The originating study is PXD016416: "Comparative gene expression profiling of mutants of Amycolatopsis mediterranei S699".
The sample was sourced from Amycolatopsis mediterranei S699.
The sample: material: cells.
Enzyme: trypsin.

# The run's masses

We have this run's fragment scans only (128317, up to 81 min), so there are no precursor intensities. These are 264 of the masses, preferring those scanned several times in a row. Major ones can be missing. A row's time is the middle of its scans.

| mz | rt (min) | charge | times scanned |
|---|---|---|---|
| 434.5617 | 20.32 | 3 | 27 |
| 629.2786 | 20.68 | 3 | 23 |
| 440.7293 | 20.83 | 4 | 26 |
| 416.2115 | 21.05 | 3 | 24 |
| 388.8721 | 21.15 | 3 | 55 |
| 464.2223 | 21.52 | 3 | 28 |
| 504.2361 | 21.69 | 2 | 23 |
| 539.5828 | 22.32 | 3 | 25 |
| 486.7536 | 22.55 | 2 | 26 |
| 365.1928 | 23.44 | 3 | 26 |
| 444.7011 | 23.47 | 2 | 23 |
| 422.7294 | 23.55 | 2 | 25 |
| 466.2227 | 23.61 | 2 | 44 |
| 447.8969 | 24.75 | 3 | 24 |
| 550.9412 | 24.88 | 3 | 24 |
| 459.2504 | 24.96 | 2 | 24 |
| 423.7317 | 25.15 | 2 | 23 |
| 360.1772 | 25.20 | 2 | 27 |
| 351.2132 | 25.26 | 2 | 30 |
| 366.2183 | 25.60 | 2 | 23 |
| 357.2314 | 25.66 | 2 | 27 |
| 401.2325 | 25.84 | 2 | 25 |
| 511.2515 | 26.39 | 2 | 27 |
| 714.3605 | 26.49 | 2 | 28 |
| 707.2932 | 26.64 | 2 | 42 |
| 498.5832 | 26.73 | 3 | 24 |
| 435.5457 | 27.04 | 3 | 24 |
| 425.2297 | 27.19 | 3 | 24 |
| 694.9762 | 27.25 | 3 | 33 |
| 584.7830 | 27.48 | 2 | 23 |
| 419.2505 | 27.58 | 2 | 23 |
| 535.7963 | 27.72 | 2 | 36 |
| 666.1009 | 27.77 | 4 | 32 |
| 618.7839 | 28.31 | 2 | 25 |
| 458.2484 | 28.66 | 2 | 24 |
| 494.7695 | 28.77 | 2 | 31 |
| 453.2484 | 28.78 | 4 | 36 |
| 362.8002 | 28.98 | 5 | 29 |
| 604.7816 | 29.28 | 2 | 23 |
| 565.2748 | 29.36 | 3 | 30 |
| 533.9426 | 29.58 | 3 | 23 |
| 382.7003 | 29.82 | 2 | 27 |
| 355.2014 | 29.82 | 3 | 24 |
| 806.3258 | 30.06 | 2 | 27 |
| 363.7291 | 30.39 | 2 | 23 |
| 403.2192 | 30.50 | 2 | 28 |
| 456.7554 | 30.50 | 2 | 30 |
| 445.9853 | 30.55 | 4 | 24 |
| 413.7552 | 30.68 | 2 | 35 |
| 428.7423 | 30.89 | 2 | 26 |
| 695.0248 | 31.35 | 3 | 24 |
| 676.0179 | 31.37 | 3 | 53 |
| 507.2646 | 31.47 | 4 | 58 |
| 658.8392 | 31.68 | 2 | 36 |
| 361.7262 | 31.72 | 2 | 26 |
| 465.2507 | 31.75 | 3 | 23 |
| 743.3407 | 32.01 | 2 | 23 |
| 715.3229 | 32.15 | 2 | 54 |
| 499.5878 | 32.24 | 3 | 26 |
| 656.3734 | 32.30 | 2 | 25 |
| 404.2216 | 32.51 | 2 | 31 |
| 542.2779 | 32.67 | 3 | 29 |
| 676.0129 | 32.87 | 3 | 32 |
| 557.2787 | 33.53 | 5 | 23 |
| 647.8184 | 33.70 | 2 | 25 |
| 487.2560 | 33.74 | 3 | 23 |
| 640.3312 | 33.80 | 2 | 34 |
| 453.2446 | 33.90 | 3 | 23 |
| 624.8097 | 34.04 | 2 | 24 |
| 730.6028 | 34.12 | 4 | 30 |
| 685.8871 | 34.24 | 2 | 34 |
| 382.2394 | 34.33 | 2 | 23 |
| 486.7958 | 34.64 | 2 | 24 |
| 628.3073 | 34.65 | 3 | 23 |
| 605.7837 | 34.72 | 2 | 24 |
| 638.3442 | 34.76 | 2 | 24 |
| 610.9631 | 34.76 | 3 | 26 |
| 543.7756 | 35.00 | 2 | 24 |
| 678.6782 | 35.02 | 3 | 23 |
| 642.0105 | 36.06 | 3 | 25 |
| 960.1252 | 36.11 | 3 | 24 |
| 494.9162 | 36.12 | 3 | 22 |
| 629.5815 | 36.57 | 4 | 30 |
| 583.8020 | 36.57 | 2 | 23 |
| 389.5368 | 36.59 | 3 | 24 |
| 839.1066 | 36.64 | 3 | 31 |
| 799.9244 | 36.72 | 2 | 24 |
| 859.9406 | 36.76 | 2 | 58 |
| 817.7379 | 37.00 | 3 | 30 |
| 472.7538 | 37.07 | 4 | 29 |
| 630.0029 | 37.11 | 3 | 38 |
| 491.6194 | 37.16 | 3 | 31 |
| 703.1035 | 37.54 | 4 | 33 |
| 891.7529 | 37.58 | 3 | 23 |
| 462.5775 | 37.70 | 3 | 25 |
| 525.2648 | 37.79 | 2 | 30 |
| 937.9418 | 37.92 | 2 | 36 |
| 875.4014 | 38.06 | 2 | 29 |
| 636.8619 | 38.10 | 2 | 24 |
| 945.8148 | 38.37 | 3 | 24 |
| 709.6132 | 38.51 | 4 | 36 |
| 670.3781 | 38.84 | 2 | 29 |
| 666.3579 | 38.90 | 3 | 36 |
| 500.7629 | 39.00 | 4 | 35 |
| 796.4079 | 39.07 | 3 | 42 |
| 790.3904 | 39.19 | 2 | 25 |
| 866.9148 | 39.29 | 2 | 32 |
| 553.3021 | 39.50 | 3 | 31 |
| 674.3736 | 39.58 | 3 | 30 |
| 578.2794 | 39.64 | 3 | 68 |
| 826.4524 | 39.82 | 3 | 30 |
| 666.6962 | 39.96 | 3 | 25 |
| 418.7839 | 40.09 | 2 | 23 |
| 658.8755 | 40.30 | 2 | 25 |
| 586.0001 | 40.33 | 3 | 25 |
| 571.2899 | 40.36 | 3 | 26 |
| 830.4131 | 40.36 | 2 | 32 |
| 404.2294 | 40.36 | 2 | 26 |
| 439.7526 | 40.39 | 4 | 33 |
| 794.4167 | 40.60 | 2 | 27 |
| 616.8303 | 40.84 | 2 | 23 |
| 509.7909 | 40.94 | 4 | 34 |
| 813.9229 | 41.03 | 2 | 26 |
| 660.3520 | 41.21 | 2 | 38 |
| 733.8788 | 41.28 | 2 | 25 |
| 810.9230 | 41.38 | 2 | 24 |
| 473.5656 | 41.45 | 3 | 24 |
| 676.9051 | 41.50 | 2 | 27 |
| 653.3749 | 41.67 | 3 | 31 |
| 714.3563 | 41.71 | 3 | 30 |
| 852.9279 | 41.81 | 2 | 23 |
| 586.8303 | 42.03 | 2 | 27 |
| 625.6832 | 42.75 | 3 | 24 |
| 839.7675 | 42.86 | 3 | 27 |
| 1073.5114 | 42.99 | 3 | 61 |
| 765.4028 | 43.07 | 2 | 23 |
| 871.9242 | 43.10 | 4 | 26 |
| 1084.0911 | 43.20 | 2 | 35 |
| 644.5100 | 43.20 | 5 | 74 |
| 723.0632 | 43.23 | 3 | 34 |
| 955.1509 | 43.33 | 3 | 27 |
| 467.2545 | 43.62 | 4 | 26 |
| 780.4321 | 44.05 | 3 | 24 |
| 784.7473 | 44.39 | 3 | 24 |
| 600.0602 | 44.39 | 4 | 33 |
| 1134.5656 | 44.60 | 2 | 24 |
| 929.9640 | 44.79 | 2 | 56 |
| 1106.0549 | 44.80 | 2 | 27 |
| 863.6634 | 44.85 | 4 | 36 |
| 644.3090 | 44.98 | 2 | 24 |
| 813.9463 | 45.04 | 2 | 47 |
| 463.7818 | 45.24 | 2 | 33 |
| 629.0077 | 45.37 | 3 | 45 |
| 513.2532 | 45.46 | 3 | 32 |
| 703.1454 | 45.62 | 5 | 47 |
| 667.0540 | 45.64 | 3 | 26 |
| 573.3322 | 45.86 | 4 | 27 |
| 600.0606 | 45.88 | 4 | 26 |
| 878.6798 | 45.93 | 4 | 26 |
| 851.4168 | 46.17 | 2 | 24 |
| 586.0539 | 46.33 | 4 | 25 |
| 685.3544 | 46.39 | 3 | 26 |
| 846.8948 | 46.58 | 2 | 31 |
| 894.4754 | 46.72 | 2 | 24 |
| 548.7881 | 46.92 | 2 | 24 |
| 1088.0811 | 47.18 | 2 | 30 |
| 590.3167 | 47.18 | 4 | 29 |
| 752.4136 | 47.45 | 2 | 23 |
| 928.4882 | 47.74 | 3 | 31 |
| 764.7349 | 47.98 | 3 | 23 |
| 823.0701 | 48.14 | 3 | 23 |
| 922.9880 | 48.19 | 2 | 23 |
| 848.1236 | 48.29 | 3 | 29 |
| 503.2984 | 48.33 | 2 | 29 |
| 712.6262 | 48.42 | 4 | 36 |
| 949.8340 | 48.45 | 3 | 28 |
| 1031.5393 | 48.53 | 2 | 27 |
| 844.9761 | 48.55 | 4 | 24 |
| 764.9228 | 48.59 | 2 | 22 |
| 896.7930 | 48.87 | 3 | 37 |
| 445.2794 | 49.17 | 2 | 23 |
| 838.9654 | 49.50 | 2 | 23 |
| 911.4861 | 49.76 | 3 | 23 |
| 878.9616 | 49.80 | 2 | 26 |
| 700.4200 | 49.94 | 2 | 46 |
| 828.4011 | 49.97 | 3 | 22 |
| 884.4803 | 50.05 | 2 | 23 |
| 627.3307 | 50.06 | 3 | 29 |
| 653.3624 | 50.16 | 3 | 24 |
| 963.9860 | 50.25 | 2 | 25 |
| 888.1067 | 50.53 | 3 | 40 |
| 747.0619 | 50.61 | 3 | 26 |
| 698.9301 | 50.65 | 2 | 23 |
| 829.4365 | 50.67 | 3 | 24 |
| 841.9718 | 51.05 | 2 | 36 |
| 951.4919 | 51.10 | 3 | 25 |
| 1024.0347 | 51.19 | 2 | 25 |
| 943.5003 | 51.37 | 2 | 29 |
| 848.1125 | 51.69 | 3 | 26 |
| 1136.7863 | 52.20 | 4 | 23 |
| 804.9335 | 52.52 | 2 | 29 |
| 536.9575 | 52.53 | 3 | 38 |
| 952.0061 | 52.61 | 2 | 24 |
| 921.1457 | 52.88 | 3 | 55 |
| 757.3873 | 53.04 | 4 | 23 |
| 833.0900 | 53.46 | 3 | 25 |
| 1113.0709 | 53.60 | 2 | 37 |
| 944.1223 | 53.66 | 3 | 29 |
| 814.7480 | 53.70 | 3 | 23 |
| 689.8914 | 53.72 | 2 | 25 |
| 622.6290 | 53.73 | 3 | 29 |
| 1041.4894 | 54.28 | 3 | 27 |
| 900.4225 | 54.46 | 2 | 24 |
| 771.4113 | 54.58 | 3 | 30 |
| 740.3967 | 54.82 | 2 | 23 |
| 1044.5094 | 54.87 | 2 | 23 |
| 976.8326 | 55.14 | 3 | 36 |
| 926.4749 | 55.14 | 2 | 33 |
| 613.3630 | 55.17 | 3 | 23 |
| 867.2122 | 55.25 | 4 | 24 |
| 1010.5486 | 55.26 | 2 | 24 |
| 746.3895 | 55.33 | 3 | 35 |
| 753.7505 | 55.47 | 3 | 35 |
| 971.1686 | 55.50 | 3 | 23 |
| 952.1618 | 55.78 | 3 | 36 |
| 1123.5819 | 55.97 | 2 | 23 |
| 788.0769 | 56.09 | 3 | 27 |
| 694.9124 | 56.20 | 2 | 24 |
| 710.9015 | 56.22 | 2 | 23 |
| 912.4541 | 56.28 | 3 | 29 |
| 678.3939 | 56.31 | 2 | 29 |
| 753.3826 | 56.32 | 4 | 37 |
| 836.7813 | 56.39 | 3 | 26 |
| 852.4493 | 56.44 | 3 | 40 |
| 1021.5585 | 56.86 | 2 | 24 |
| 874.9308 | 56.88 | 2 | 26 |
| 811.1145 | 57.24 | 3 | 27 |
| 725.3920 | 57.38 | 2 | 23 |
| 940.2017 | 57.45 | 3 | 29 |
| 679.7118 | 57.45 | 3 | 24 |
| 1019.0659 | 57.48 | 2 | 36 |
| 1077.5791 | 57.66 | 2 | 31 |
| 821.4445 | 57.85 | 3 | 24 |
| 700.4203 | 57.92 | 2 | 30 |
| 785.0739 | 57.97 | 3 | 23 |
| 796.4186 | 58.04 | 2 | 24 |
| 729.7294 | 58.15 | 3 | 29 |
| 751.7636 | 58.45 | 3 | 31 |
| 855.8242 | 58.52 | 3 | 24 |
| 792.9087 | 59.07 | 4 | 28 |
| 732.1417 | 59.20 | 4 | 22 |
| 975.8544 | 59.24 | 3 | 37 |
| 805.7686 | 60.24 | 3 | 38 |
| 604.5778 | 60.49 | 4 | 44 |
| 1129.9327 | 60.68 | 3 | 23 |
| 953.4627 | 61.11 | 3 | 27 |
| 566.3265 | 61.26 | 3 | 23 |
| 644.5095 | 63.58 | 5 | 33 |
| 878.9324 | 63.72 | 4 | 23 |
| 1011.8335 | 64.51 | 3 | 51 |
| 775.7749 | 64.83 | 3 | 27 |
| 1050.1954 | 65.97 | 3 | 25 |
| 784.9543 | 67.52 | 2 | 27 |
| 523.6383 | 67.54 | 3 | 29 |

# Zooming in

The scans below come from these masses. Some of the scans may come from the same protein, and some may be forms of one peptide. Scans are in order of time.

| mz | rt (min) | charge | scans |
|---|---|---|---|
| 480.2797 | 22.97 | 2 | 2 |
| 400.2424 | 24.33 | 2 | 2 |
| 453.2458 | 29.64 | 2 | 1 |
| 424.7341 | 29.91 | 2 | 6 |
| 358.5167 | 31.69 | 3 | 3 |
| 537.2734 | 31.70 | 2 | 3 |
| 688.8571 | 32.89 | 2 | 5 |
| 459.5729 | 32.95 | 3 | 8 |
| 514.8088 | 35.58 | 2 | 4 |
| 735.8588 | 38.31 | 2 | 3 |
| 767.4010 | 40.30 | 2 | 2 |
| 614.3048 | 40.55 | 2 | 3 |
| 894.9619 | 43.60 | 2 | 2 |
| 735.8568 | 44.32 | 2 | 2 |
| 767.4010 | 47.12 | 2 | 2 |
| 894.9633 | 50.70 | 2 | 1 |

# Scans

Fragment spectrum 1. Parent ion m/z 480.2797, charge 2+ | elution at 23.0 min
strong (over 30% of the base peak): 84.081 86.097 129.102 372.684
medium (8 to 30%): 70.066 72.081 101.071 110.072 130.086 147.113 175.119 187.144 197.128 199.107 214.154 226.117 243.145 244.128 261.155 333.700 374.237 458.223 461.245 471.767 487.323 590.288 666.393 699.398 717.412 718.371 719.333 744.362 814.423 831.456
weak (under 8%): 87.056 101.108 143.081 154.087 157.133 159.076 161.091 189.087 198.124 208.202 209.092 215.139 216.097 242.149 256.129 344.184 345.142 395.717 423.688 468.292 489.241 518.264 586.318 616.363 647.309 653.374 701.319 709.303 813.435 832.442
Possible identities: {"KNTELLNK": "99%"}
Fragment matches: imm(K-NH3) (84.081); imm(L/I) (86.097); imm(N) (87.056); a1 (101.108); y1-H2O (129.102); y1-NH3 (130.086); y1 (147.113); b2-NH3 (226.117); b2 (243.145); y2-NH3 (244.128); y2 (261.155); internal-NTE (345.142); y3 (374.237); internal-NTEL (458.223); prec-NH3^2 (471.767); y4 (487.323); b5 (586.318); y5 (616.363); b6 (699.398); y6 (717.412); y7-NH3 (814.423); y7 (831.456)

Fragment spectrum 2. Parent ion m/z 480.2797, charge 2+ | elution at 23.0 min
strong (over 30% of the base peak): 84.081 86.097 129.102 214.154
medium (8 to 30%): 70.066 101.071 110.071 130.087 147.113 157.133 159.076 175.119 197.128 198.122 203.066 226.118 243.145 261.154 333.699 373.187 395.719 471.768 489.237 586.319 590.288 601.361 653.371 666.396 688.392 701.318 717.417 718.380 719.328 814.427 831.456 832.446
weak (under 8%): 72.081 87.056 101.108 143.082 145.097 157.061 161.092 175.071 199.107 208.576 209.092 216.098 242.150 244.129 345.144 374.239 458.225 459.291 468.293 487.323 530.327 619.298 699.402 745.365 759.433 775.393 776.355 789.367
Same precursor as scan 1 and at about the same time. Shared peaks include that scan's b5, b6, y1, y2, y3, y4, y6 and y7.
Possible identities: {"KNTELLNK": "99%"}
Fragment matches: imm(K-NH3) (84.081); imm(L/I) (86.097); imm(N) (87.056); a1 (101.108); y1-H2O (129.102); y1-NH3 (130.087); y1 (147.113); b2-NH3 (226.118); b2 (243.145); y2-NH3 (244.129); y2 (261.154); y3 (374.239); internal-NTEL (458.225); prec-NH3^2 (471.768); y4 (487.323); b5 (586.319); b6 (699.402); y6 (717.417); y7-NH3 (814.427); y7 (831.456)

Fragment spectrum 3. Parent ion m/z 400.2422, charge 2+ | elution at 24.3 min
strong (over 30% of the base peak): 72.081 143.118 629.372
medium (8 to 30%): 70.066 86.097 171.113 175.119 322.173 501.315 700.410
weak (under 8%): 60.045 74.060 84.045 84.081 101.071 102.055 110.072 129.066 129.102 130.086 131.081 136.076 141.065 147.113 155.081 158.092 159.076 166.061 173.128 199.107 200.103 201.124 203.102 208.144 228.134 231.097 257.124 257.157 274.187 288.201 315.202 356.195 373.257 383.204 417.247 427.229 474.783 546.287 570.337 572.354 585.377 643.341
Possible identities: {"VAGAQVVR": "99%"}
Fragment matches: imm(V) (72.081); imm(Q-NH3) (84.045); imm(Q) (101.071); internal-AG (129.066); a2 (143.118); y1-NH3 (158.092); b2 (171.113); y1 (175.119); internal-AQ (200.103); b3 (228.134); internal-GAQ (257.124); y2 (274.187); internal-GAQV (356.195); y3 (373.257); b5 (427.229); y4 (501.315); y5 (572.354); y6 (629.372); y7 (700.410)

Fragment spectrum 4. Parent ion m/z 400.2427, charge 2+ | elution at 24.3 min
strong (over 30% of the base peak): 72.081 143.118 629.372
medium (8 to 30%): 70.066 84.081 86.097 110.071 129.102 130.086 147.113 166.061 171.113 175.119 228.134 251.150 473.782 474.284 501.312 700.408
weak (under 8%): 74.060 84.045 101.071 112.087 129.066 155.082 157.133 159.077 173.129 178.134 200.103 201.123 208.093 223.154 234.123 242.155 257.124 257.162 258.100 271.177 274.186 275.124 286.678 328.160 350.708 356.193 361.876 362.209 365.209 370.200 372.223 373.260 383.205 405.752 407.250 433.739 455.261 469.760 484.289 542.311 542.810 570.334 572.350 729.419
Same precursor as scan 3 and at about the same time. Shared peaks include that scan's b2, b3, y1, y2, y4, y5, y6 and y7.
Possible identities: {"VAGAQVVR": "99%"}
Fragment matches: imm(V) (72.081); imm(Q-NH3) (84.045); imm(Q) (101.071); imm(R-NH3) (112.087); internal-AG (129.066); a2 (143.118); b2 (171.113); y1 (175.119); internal-AQ (200.103); b3 (228.134); internal-GAQ (257.124); y2-NH3 (257.162); y2 (274.186); y5^2 (286.678); internal-AGAQ (328.160); y7^2 (350.708); internal-GAQV (356.193); y4-NH3 (484.289); y4 (501.312); y5 (572.350); y6 (629.372); y7 (700.408)

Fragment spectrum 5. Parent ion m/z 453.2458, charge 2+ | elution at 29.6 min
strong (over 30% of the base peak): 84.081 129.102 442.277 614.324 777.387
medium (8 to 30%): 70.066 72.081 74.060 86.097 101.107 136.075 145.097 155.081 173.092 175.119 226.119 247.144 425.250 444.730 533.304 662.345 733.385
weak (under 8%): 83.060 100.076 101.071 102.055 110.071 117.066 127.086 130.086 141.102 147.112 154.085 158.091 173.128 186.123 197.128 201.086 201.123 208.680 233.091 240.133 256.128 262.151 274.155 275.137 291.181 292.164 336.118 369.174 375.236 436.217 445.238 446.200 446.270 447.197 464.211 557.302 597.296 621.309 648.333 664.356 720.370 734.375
Possible identities: {"KYD(cam)PVAR": "90%"}
Fragment matches: imm(P) (70.066); imm(V) (72.081); imm(K-NH3) (84.081); a1 (101.107); imm(Y) (136.075); y1-NH3 (158.091); y1 (175.119); b2-H2O (274.155); b2-NH3 (275.137); b2 (292.164); internal-D(cam)PV (369.174); y4-NH3 (425.250); a3 (436.217); y4 (442.277); prec-NH3^2 (444.730); b3-H2O (446.200); b3 (464.211); y5-NH3 (597.296); y5 (614.324); y6 (777.387)

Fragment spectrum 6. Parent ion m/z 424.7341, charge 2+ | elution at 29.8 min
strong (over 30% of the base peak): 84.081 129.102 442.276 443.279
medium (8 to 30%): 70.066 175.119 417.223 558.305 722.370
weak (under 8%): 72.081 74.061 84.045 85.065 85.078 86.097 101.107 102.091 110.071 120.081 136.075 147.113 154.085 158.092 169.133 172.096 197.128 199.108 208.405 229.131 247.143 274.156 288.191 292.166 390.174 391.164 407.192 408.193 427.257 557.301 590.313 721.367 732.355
Relative to scan 5, this peptide measures about 57.02 Da lighter. Shared peaks include scan 5's b2, y1 and y4. Shifted by that mass: that scan's b3 to 407.192, y5 to 557.301.
Possible identities: {"KYDPVAR": "98%"}
Fragment matches: imm(P) (70.066); imm(V) (72.081); imm(K-NH3) (84.081); a1 (101.107); imm(Y) (136.075); y1-NH3 (158.092); y1 (175.119); y2-NH3 (229.131); b2-H2O (274.156); b2 (292.166); b3 (407.192); y4 (442.276); y5 (557.301)

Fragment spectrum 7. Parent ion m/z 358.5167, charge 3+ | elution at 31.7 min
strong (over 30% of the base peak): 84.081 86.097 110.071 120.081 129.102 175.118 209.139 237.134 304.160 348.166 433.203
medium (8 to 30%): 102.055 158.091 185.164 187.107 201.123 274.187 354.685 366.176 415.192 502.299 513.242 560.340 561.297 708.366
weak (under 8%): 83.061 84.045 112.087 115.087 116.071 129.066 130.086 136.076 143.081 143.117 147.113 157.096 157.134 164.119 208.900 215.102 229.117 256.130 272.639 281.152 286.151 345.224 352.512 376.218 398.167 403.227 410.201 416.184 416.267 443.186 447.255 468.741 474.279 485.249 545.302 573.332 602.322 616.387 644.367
Possible identities: {"HVEFKEER": "99%"}
Fragment matches: imm(E-H2O) (84.045); imm(K-NH3) (84.081); imm(E) (102.055); imm(H) (110.071); imm(R-NH3) (112.087); imm(F) (120.081); y1-NH3 (158.091); y1 (175.118); internal-VE-CO (201.123); a2 (209.139); internal-VE (229.117); b2 (237.134); y4-NH3^2 (272.639); y4^2 (281.152); y2-H2O (286.151); y2 (304.160); b3-H2O (348.166); prec-H2O^3 (352.512); y5^2 (354.685); b3 (366.176); y6-H2O^2 (410.201); y3-H2O (415.192); y3 (433.203); y7^2 (468.741); a4 (485.249); b4 (513.242); y4 (561.297); y5 (708.366)

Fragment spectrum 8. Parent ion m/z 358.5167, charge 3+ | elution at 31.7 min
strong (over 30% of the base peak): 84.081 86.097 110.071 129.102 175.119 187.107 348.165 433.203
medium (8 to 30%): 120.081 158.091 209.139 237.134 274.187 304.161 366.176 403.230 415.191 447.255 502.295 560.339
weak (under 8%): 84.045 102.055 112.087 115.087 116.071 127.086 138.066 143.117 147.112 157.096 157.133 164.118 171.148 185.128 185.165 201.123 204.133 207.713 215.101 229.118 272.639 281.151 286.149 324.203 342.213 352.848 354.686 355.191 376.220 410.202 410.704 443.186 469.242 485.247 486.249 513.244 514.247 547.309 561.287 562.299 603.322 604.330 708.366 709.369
Same precursor as scan 7 and at about the same time. The peaks in common include scan 7's b3, b4, y1, y2, y3, y4^2, y5 and y5^2.
Possible identities: {"HVEFKEER": "99%"}
Fragment matches: imm(E-H2O) (84.045); imm(K-NH3) (84.081); imm(E) (102.055); imm(H) (110.071); imm(R-NH3) (112.087); imm(F) (120.081); y1-NH3 (158.091); y1 (175.119); internal-VE-CO (201.123); a2 (209.139); internal-VE (229.118); b2 (237.134); y4-NH3^2 (272.639); y4^2 (281.151); y2-H2O (286.149); y2 (304.161); b3-H2O (348.165); y5^2 (354.686); b3 (366.176); y6-H2O^2 (410.202); y3-H2O (415.191); y3 (433.203); a4 (485.247); b4 (513.244); y5 (708.366)

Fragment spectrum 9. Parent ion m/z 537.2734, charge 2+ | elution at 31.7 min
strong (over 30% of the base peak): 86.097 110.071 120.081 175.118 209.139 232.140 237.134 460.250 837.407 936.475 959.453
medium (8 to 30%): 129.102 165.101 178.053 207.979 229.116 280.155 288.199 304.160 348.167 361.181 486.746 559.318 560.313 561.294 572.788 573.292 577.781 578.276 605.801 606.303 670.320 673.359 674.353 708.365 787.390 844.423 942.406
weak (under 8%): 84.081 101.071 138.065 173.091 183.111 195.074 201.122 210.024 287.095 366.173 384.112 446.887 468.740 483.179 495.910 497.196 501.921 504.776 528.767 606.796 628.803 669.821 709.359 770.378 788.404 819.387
Same neutral mass as scan 7, in a different charge state and at about the same time. Recurring here: that scan's b2, b3, y1, y2, y4, y5 and y7^2.
Possible identities: {"HVEFKEER": "99%"}
Fragment matches: imm(K-NH3) (84.081); imm(H) (110.071); imm(F) (120.081); y1 (175.118); a2 (209.139); b2 (237.134); y2 (304.160); b3-H2O (348.167); b3 (366.173); y7^2 (468.740); y4 (561.294); y5 (708.365); b6 (770.378); y6 (837.407); y7 (936.475)
Probably mixed in: LDGNNVVEGR (2+), giving b2 (229.116); y2 (232.140); y3 (361.181); y4 (460.250); y5 (559.318); y6 (673.359); y8 (844.423); y9 (959.453)

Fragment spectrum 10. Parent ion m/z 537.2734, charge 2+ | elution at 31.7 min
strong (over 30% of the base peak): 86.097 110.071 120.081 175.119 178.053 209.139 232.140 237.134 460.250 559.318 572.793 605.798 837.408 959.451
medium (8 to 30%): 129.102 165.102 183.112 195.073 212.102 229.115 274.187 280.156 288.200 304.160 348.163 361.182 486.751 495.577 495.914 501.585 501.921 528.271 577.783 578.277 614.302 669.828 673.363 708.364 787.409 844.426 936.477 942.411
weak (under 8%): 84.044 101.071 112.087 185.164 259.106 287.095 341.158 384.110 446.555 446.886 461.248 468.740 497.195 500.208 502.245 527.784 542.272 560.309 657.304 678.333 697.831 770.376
Possible identities: {"LDGNNVVEGR at M+1": "90%", "HVEFKEER": "5%"}
Fragment matches, assuming the first: imm(E-H2O) (84.044); imm(L/I) (86.097); imm(R-NH3) (112.087); y1 (175.119); b2 (229.115); y2 (232.140); internal-DGN (287.095); y3 (361.182); y4 (460.250); b5-NH3 (497.195); y5 (559.318); y6 (673.363); y7-NH3 (770.376); y7 (787.409); y8 (844.426); y9 (959.451)

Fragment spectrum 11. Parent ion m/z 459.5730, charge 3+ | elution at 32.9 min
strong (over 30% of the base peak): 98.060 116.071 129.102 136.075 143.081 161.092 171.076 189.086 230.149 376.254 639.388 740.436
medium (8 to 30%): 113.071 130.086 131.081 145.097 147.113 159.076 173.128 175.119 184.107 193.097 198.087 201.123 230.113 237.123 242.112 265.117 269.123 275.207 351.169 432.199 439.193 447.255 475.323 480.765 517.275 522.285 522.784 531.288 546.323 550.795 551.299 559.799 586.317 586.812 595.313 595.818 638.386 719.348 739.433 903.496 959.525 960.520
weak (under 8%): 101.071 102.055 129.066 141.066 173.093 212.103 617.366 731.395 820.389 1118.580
Possible identities: {"STAGTGYTYVTKK": "99%"}
Fragment matches: y1-H2O (129.102); y1-NH3 (130.086); imm(Y) (136.075); y1 (147.113); a2 (161.092); b2-H2O (171.076); b2 (189.086); internal-TAG-H2O (212.103); internal-TAG (230.113); b3-H2O (242.112); y2 (275.207); y3 (376.254); y4 (475.323); y5 (638.386); y6 (739.433); y8 (959.525)

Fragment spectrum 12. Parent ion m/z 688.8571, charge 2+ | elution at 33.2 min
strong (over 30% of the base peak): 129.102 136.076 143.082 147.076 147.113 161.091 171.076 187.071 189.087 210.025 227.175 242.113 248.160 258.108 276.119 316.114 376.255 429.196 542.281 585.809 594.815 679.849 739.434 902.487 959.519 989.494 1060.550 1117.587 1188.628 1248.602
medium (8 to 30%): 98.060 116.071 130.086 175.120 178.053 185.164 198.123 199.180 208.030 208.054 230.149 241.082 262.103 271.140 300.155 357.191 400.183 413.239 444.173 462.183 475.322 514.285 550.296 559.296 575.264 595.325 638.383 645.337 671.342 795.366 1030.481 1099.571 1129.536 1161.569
The same neutral mass as scan 11, at another charge and at about the same time. Recurring here: scan 11's b2, y1, y3, y4, y5, y6 and y8.
Possible identities: {"STAGTGYTYVTKK": "95%"}
Fragment matches: y1-H2O (129.102); y1-NH3 (130.086); imm(Y) (136.076); y1 (147.113); a2 (161.091); b2-H2O (171.076); b2 (189.087); internal-TK (230.149); b3-H2O (242.113); y3 (376.255); b5-H2O (400.183); y4 (475.322); y10-H2O^2 (550.296); y10^2 (559.296); y11-H2O^2 (585.809); y11^2 (594.815); y5 (638.383); y12^2 (645.337); prec-H2O^2 (679.849); y6 (739.434); y7 (902.487); y8 (959.519); y10-H2O (1099.571); y10 (1117.587); y11 (1188.628)

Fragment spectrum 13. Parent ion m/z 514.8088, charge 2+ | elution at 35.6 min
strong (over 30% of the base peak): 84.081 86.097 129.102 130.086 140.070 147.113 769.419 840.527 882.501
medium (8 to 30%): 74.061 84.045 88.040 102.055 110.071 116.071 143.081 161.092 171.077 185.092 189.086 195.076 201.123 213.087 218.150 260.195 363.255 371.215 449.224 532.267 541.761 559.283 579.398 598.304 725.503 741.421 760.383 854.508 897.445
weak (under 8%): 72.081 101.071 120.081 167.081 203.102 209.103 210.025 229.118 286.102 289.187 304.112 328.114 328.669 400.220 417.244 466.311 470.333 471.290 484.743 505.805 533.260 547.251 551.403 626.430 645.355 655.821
Possible identities: {"STDVRPIIK": "99%"}
Fragment matches: imm(V) (72.081); imm(T) (74.061); imm(K-NH3) (84.081); imm(L/I) (86.097); imm(D) (88.040); y1-H2O (129.102); y1-NH3 (130.086); y1 (147.113); a2 (161.092); b2-H2O (171.077); b2 (189.086); y2 (260.195); b3-H2O (286.102); b3 (304.112); b6^2 (328.669); y6^2 (363.255); internal-VRPI (466.311); y4 (470.333); y8^2 (471.290); prec-H2O^2 (505.805); b5 (559.283); y5 (626.430); y6 (725.503); a7 (741.421); b7 (769.419); y7 (840.527); a8 (854.508); b8 (882.501)
Probably mixed in: ETDLNAHDIDQAAK (3+), giving y2 (218.150); y3 (289.187); y4 (417.244); y5 (532.267); y6 (645.355); y7 (760.383); y8 (897.445)

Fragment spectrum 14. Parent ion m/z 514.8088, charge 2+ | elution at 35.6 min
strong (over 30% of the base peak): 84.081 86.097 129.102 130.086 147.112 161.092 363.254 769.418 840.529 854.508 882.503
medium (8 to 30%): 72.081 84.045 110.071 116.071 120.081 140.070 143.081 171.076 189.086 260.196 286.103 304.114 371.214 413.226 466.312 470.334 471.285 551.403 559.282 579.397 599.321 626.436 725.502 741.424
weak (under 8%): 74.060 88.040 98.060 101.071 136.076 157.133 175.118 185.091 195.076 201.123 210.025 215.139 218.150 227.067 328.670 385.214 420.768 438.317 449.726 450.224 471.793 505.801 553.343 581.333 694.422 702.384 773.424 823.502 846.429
The same precursor as scan 13 and at about the same time. The peaks in common include that scan's b8, y1, y2, y4, y5, y6, y6^2 and y7.
Possible identities: {"STDVRPIIK": "99%"}
Fragment matches: imm(V) (72.081); imm(T) (74.060); imm(K-NH3) (84.081); imm(L/I) (86.097); imm(D) (88.040); y1-H2O (129.102); y1-NH3 (130.086); y1 (147.112); a2 (161.092); b2-H2O (171.076); b2 (189.086); y2 (260.196); b3-H2O (286.103); b3 (304.114); b6^2 (328.670); y6^2 (363.254); b7^2 (385.214); y7^2 (420.768); internal-VRPI (466.312); y4 (470.334); prec-H2O^2 (505.801); b5 (559.282); y5 (626.436); y6 (725.502); a7 (741.424); b7 (769.418); y7-NH3 (823.502); y7 (840.529); a8 (854.508); b8 (882.503)

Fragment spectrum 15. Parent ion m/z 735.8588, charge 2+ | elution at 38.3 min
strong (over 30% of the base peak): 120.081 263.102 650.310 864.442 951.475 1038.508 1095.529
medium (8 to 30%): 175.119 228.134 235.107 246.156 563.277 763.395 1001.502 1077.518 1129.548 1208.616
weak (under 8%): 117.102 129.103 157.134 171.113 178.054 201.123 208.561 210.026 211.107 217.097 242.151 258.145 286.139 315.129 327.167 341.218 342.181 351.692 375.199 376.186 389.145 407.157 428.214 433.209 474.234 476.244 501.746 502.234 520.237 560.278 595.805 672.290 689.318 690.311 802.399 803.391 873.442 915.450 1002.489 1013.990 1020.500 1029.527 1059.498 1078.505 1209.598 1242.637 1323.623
Possible identities: {"FDIGSSTISSTEAR": "99%"}
Fragment matches: imm(F) (120.081); internal-IG (171.113); y1 (175.119); internal-IS (201.123); a2 (235.107); y2 (246.156); internal-IGS (258.145); b2 (263.102); internal-DIG (286.139); y3 (375.199); b3 (376.186); b4 (433.209); y4 (476.244); b5-H2O (502.234); b5 (520.237); y5 (563.277); y12-H2O^2 (595.805); y6 (650.310); b7-H2O (690.311); y7 (763.395); b8-H2O (803.391); y8 (864.442); y9 (951.475); y10-H2O (1020.500); y10 (1038.508); y11-H2O (1077.518); b11-H2O (1078.505); y11 (1095.529); y12 (1208.616)

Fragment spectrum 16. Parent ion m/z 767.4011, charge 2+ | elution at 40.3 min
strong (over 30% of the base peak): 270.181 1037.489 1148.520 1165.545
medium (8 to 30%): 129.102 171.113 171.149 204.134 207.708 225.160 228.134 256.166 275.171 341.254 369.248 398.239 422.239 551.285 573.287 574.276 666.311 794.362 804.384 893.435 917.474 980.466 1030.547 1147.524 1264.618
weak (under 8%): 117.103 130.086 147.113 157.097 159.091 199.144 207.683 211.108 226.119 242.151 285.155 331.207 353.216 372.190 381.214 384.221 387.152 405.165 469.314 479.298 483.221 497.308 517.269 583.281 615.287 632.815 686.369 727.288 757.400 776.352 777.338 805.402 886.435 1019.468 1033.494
Possible identities: {"LGVVQGSVQDEFAGK": "99%"}
Fragment matches: y1-H2O (129.102); y1-NH3 (130.086); y1 (147.113); internal-GV (157.097); b2 (171.113); internal-VV-CO (171.149); internal-VV (199.144); y2 (204.134); internal-VQ (228.134); internal-GVV (256.166); b3 (270.181); y3 (275.171); internal-VQG (285.155); a4 (341.254); b4 (369.248); internal-VQGS (372.190); internal-GVVQ (384.221); y4 (422.239); a5 (469.314); b5-H2O (479.298); b5 (497.308); y5 (551.285); y11-H2O^2 (574.276); y11^2 (583.281); y12^2 (632.815); y6 (666.311); y7-H2O (776.352); y7-NH3 (777.338); y7 (794.362); y8 (893.435); y9 (980.466); y10 (1037.489); y11-NH3 (1148.520); y11 (1165.545); y12 (1264.618)
Probably mixed in: TTSDVLLTADADGVR (2+), giving y3 (331.207); y5 (517.269); y8 (804.384); y9 (917.474); y10 (1030.547)

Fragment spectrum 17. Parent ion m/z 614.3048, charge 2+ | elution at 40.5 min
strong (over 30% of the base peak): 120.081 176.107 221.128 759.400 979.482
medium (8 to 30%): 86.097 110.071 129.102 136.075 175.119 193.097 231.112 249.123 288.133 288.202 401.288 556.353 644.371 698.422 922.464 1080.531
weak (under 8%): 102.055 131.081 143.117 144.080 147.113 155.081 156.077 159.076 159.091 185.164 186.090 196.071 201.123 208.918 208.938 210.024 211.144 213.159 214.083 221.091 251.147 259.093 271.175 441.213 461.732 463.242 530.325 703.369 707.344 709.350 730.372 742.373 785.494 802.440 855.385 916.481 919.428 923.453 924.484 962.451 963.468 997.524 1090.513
Possible identities: {"FTGYDNELLR": "99%"}
Fragment matches: imm(L/I) (86.097); imm(E) (102.055); imm(F) (120.081); internal-TG-CO (131.081); imm(Y) (136.075); internal-TG (159.076); y1 (175.119); internal-GY-CO (193.097); internal-GY (221.091); a2 (221.128); b2-H2O (231.112); b2 (249.123); y2-NH3 (271.175); b3-H2O (288.133); y2 (288.202); y3 (401.288); y7^2 (461.732); y4 (530.325); y5 (644.371); y6-NH3 (742.373); y6 (759.400); y7 (922.464); y8-NH3 (962.451); y8 (979.482); y9 (1080.531)

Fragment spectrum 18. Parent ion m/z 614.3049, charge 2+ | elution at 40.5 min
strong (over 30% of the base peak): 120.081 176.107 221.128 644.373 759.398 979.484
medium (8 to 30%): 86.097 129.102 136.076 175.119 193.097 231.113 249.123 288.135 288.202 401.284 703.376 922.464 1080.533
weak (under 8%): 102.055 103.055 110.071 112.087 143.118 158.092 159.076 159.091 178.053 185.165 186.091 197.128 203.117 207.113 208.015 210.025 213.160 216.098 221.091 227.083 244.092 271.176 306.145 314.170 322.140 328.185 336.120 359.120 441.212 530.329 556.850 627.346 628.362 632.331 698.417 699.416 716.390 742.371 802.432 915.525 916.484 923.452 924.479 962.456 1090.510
The same precursor as scan 17 and at about the same time. The peaks in common include scan 17's y2, y3, y4, y5, y6, y7, y8 and y9.
Possible identities: {"FTGYDNELLR": "99%"}
Fragment matches: imm(L/I) (86.097); imm(E) (102.055); imm(R-NH3) (112.087); imm(F) (120.081); imm(Y) (136.076); y1-NH3 (158.092); internal-TG (159.076); y1 (175.119); internal-GY-CO (193.097); internal-NE-CO (216.098); internal-GY (221.091); a2 (221.128); b2-H2O (231.113); internal-NE (244.092); b2 (249.123); y2-NH3 (271.176); b3-H2O (288.135); y2 (288.202); b3 (306.145); internal-TGY (322.140); internal-GYD (336.120); internal-DNE (359.120); y3 (401.284); y4 (530.329); y5-NH3 (627.346); y5 (644.373); y6-NH3 (742.371); y6 (759.398); y7 (922.464); y8-NH3 (962.456); y8 (979.484); y9 (1080.533)
Probably mixed in: VDVLVATDVAAR (2+), giving b3 (314.170); y6 (632.331); y7 (703.376); y9 (915.525)

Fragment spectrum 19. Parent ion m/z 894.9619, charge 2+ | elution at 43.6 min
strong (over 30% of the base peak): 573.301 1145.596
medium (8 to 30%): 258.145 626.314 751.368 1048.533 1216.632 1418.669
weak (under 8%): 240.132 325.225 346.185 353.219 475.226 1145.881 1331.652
Possible identities: {"VGTLSDAPPSIYLENGR": "99%"}
Fragment matches: b3-H2O (240.132); b3 (258.145); y3 (346.185); b4-H2O (353.219); y4 (475.226); y10^2 (573.301); b7-H2O (626.314); y6 (751.368); y9 (1048.533); y10 (1145.596); y11 (1216.632); y12 (1331.652); y13 (1418.669)

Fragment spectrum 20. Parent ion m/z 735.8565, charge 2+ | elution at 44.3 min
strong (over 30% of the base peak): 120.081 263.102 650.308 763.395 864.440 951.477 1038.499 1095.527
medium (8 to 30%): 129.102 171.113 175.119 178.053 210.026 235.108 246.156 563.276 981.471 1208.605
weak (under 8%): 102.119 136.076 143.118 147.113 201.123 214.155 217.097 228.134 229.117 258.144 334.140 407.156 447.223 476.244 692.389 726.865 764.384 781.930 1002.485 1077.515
The same precursor as scan 15, but 6 min later. Shared peaks include scan 15's y5, y6, y7, y8, y9, y10, y11 and y12.
Possible identities: {"FDIGSSTISSTEAR": "99%"}
Fragment matches: imm(F) (120.081); internal-IG-CO (143.118); internal-IG (171.113); y1 (175.119); internal-IS (201.123); internal-DI (229.117); a2 (235.108); y2 (246.156); internal-IGS (258.144); b2 (263.102); y4 (476.244); y5 (563.276); y6 (650.308); y7 (763.395); y8 (864.440); y9 (951.477); y10 (1038.499); y11-H2O (1077.515); y11 (1095.527); y12 (1208.605)

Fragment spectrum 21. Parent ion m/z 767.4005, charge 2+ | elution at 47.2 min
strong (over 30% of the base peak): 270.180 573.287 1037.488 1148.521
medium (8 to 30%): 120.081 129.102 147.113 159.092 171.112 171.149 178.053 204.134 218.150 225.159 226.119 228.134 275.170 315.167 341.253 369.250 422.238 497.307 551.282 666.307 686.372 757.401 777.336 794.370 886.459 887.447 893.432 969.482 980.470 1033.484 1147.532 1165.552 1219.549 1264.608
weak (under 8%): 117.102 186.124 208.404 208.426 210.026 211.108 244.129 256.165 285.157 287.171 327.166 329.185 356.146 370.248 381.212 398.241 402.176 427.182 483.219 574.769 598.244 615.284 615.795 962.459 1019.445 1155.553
The same precursor as scan 16, but 7 min later. Recurring here: scan 16's y5, y6, y7, y8, y9, y10, y11 and y12.
Possible identities: {"LGVVQGSVQDEFAGK": "99%"}
Fragment matches: imm(F) (120.081); y1-H2O (129.102); y1 (147.113); b2 (171.112); y2-H2O (186.124); y2 (204.134); internal-GSV-H2O (226.119); internal-VQ (228.134); internal-GSV (244.129); internal-GVV (256.165); b3 (270.180); y3 (275.170); internal-VQG (285.157); internal-SVQ (315.167); a4 (341.253); b4 (369.250); y4 (422.238); b5 (497.307); y5 (551.282); y11-NH3^2 (574.769); y6 (666.307); y7-NH3 (777.336); y7 (794.370); y8 (893.432); y9-H2O (962.459); y9 (980.470); y10 (1037.488); y11-H2O (1147.532); y11-NH3 (1148.521); y11 (1165.552); y12 (1264.608)

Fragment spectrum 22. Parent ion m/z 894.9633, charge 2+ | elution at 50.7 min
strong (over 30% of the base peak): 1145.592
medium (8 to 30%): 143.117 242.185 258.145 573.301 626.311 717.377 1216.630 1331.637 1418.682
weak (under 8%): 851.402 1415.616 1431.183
The same precursor as scan 19, but 7 min later. Shared peaks include that scan's b3, y10, y10^2, y11 and y13.
Possible identities: {"VGTLSDAPPSIYLENGR": "90%"}
Fragment matches: b3 (258.145); y10^2 (573.301); b7-H2O (626.311); y10 (1145.592); y11 (1216.630); y13 (1418.682)

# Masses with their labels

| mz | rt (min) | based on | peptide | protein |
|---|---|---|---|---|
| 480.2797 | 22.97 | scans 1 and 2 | KNTELLNK | ABC transporter substrate-binding protein (A0A9R0P7Q8) |
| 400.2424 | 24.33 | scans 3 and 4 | VAGAQVVR | ABC transporter substrate-binding protein (A0A9R0P7Q8) |
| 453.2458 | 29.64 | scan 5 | KYD(cam)PVAR | rpmG |
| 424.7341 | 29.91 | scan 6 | KYDPVAR | rpmG |
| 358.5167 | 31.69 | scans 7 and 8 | HVEFKEER | rpmG |
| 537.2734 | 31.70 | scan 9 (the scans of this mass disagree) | HVEFKEER | rpmG |
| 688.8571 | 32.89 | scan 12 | STAGTGYTYVTKK | rpmG |
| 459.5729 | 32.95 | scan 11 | STAGTGYTYVTKK | rpmG |
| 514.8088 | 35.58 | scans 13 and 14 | STDVRPIIK | rpmG |
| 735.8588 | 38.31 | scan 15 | FDIGSSTISSTEAR | ABC transporter substrate-binding protein (A0A9R0P7Q8) |
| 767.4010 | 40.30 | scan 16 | LGVVQGSVQDEFAGK | ABC transporter substrate-binding protein (A0A9R0P7Q8) |
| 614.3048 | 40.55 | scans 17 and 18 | FTGYDNELLR | ABC transporter substrate-binding protein (A0A9R0P7Q8) |
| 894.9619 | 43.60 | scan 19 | VGTLSDAPPSIYLENGR | ABC transporter substrate-binding protein (A0A9R0P7Q8) |
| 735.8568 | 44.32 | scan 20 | FDIGSSTISSTEAR | ABC transporter substrate-binding protein (A0A9R0P7Q8) |
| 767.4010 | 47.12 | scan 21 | LGVVQGSVQDEFAGK | ABC transporter substrate-binding protein (A0A9R0P7Q8) |
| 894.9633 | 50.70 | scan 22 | VGTLSDAPPSIYLENGR | ABC transporter substrate-binding protein (A0A9R0P7Q8) |

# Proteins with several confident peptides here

- Scans 1, 2, 3, 4, 15, 16, 17, 18, 19, 20, 21 and 22: 6 peptides of ABC transporter substrate-binding protein (RAM_46500, A0A9R0P7Q8). These scans cover residues 36-62, 91-104, 140-162 and 220-227 of its 272 residues.
- Scans 5, 6, 7, 8, 9, 11, 12, 13 and 14: 4 peptides of Large ribosomal subunit protein bL33 (rpmG, A0A9R0NZJ4). These scans cover residues 4-12, 15-27, 40-46 and 48-55 of its 55 residues.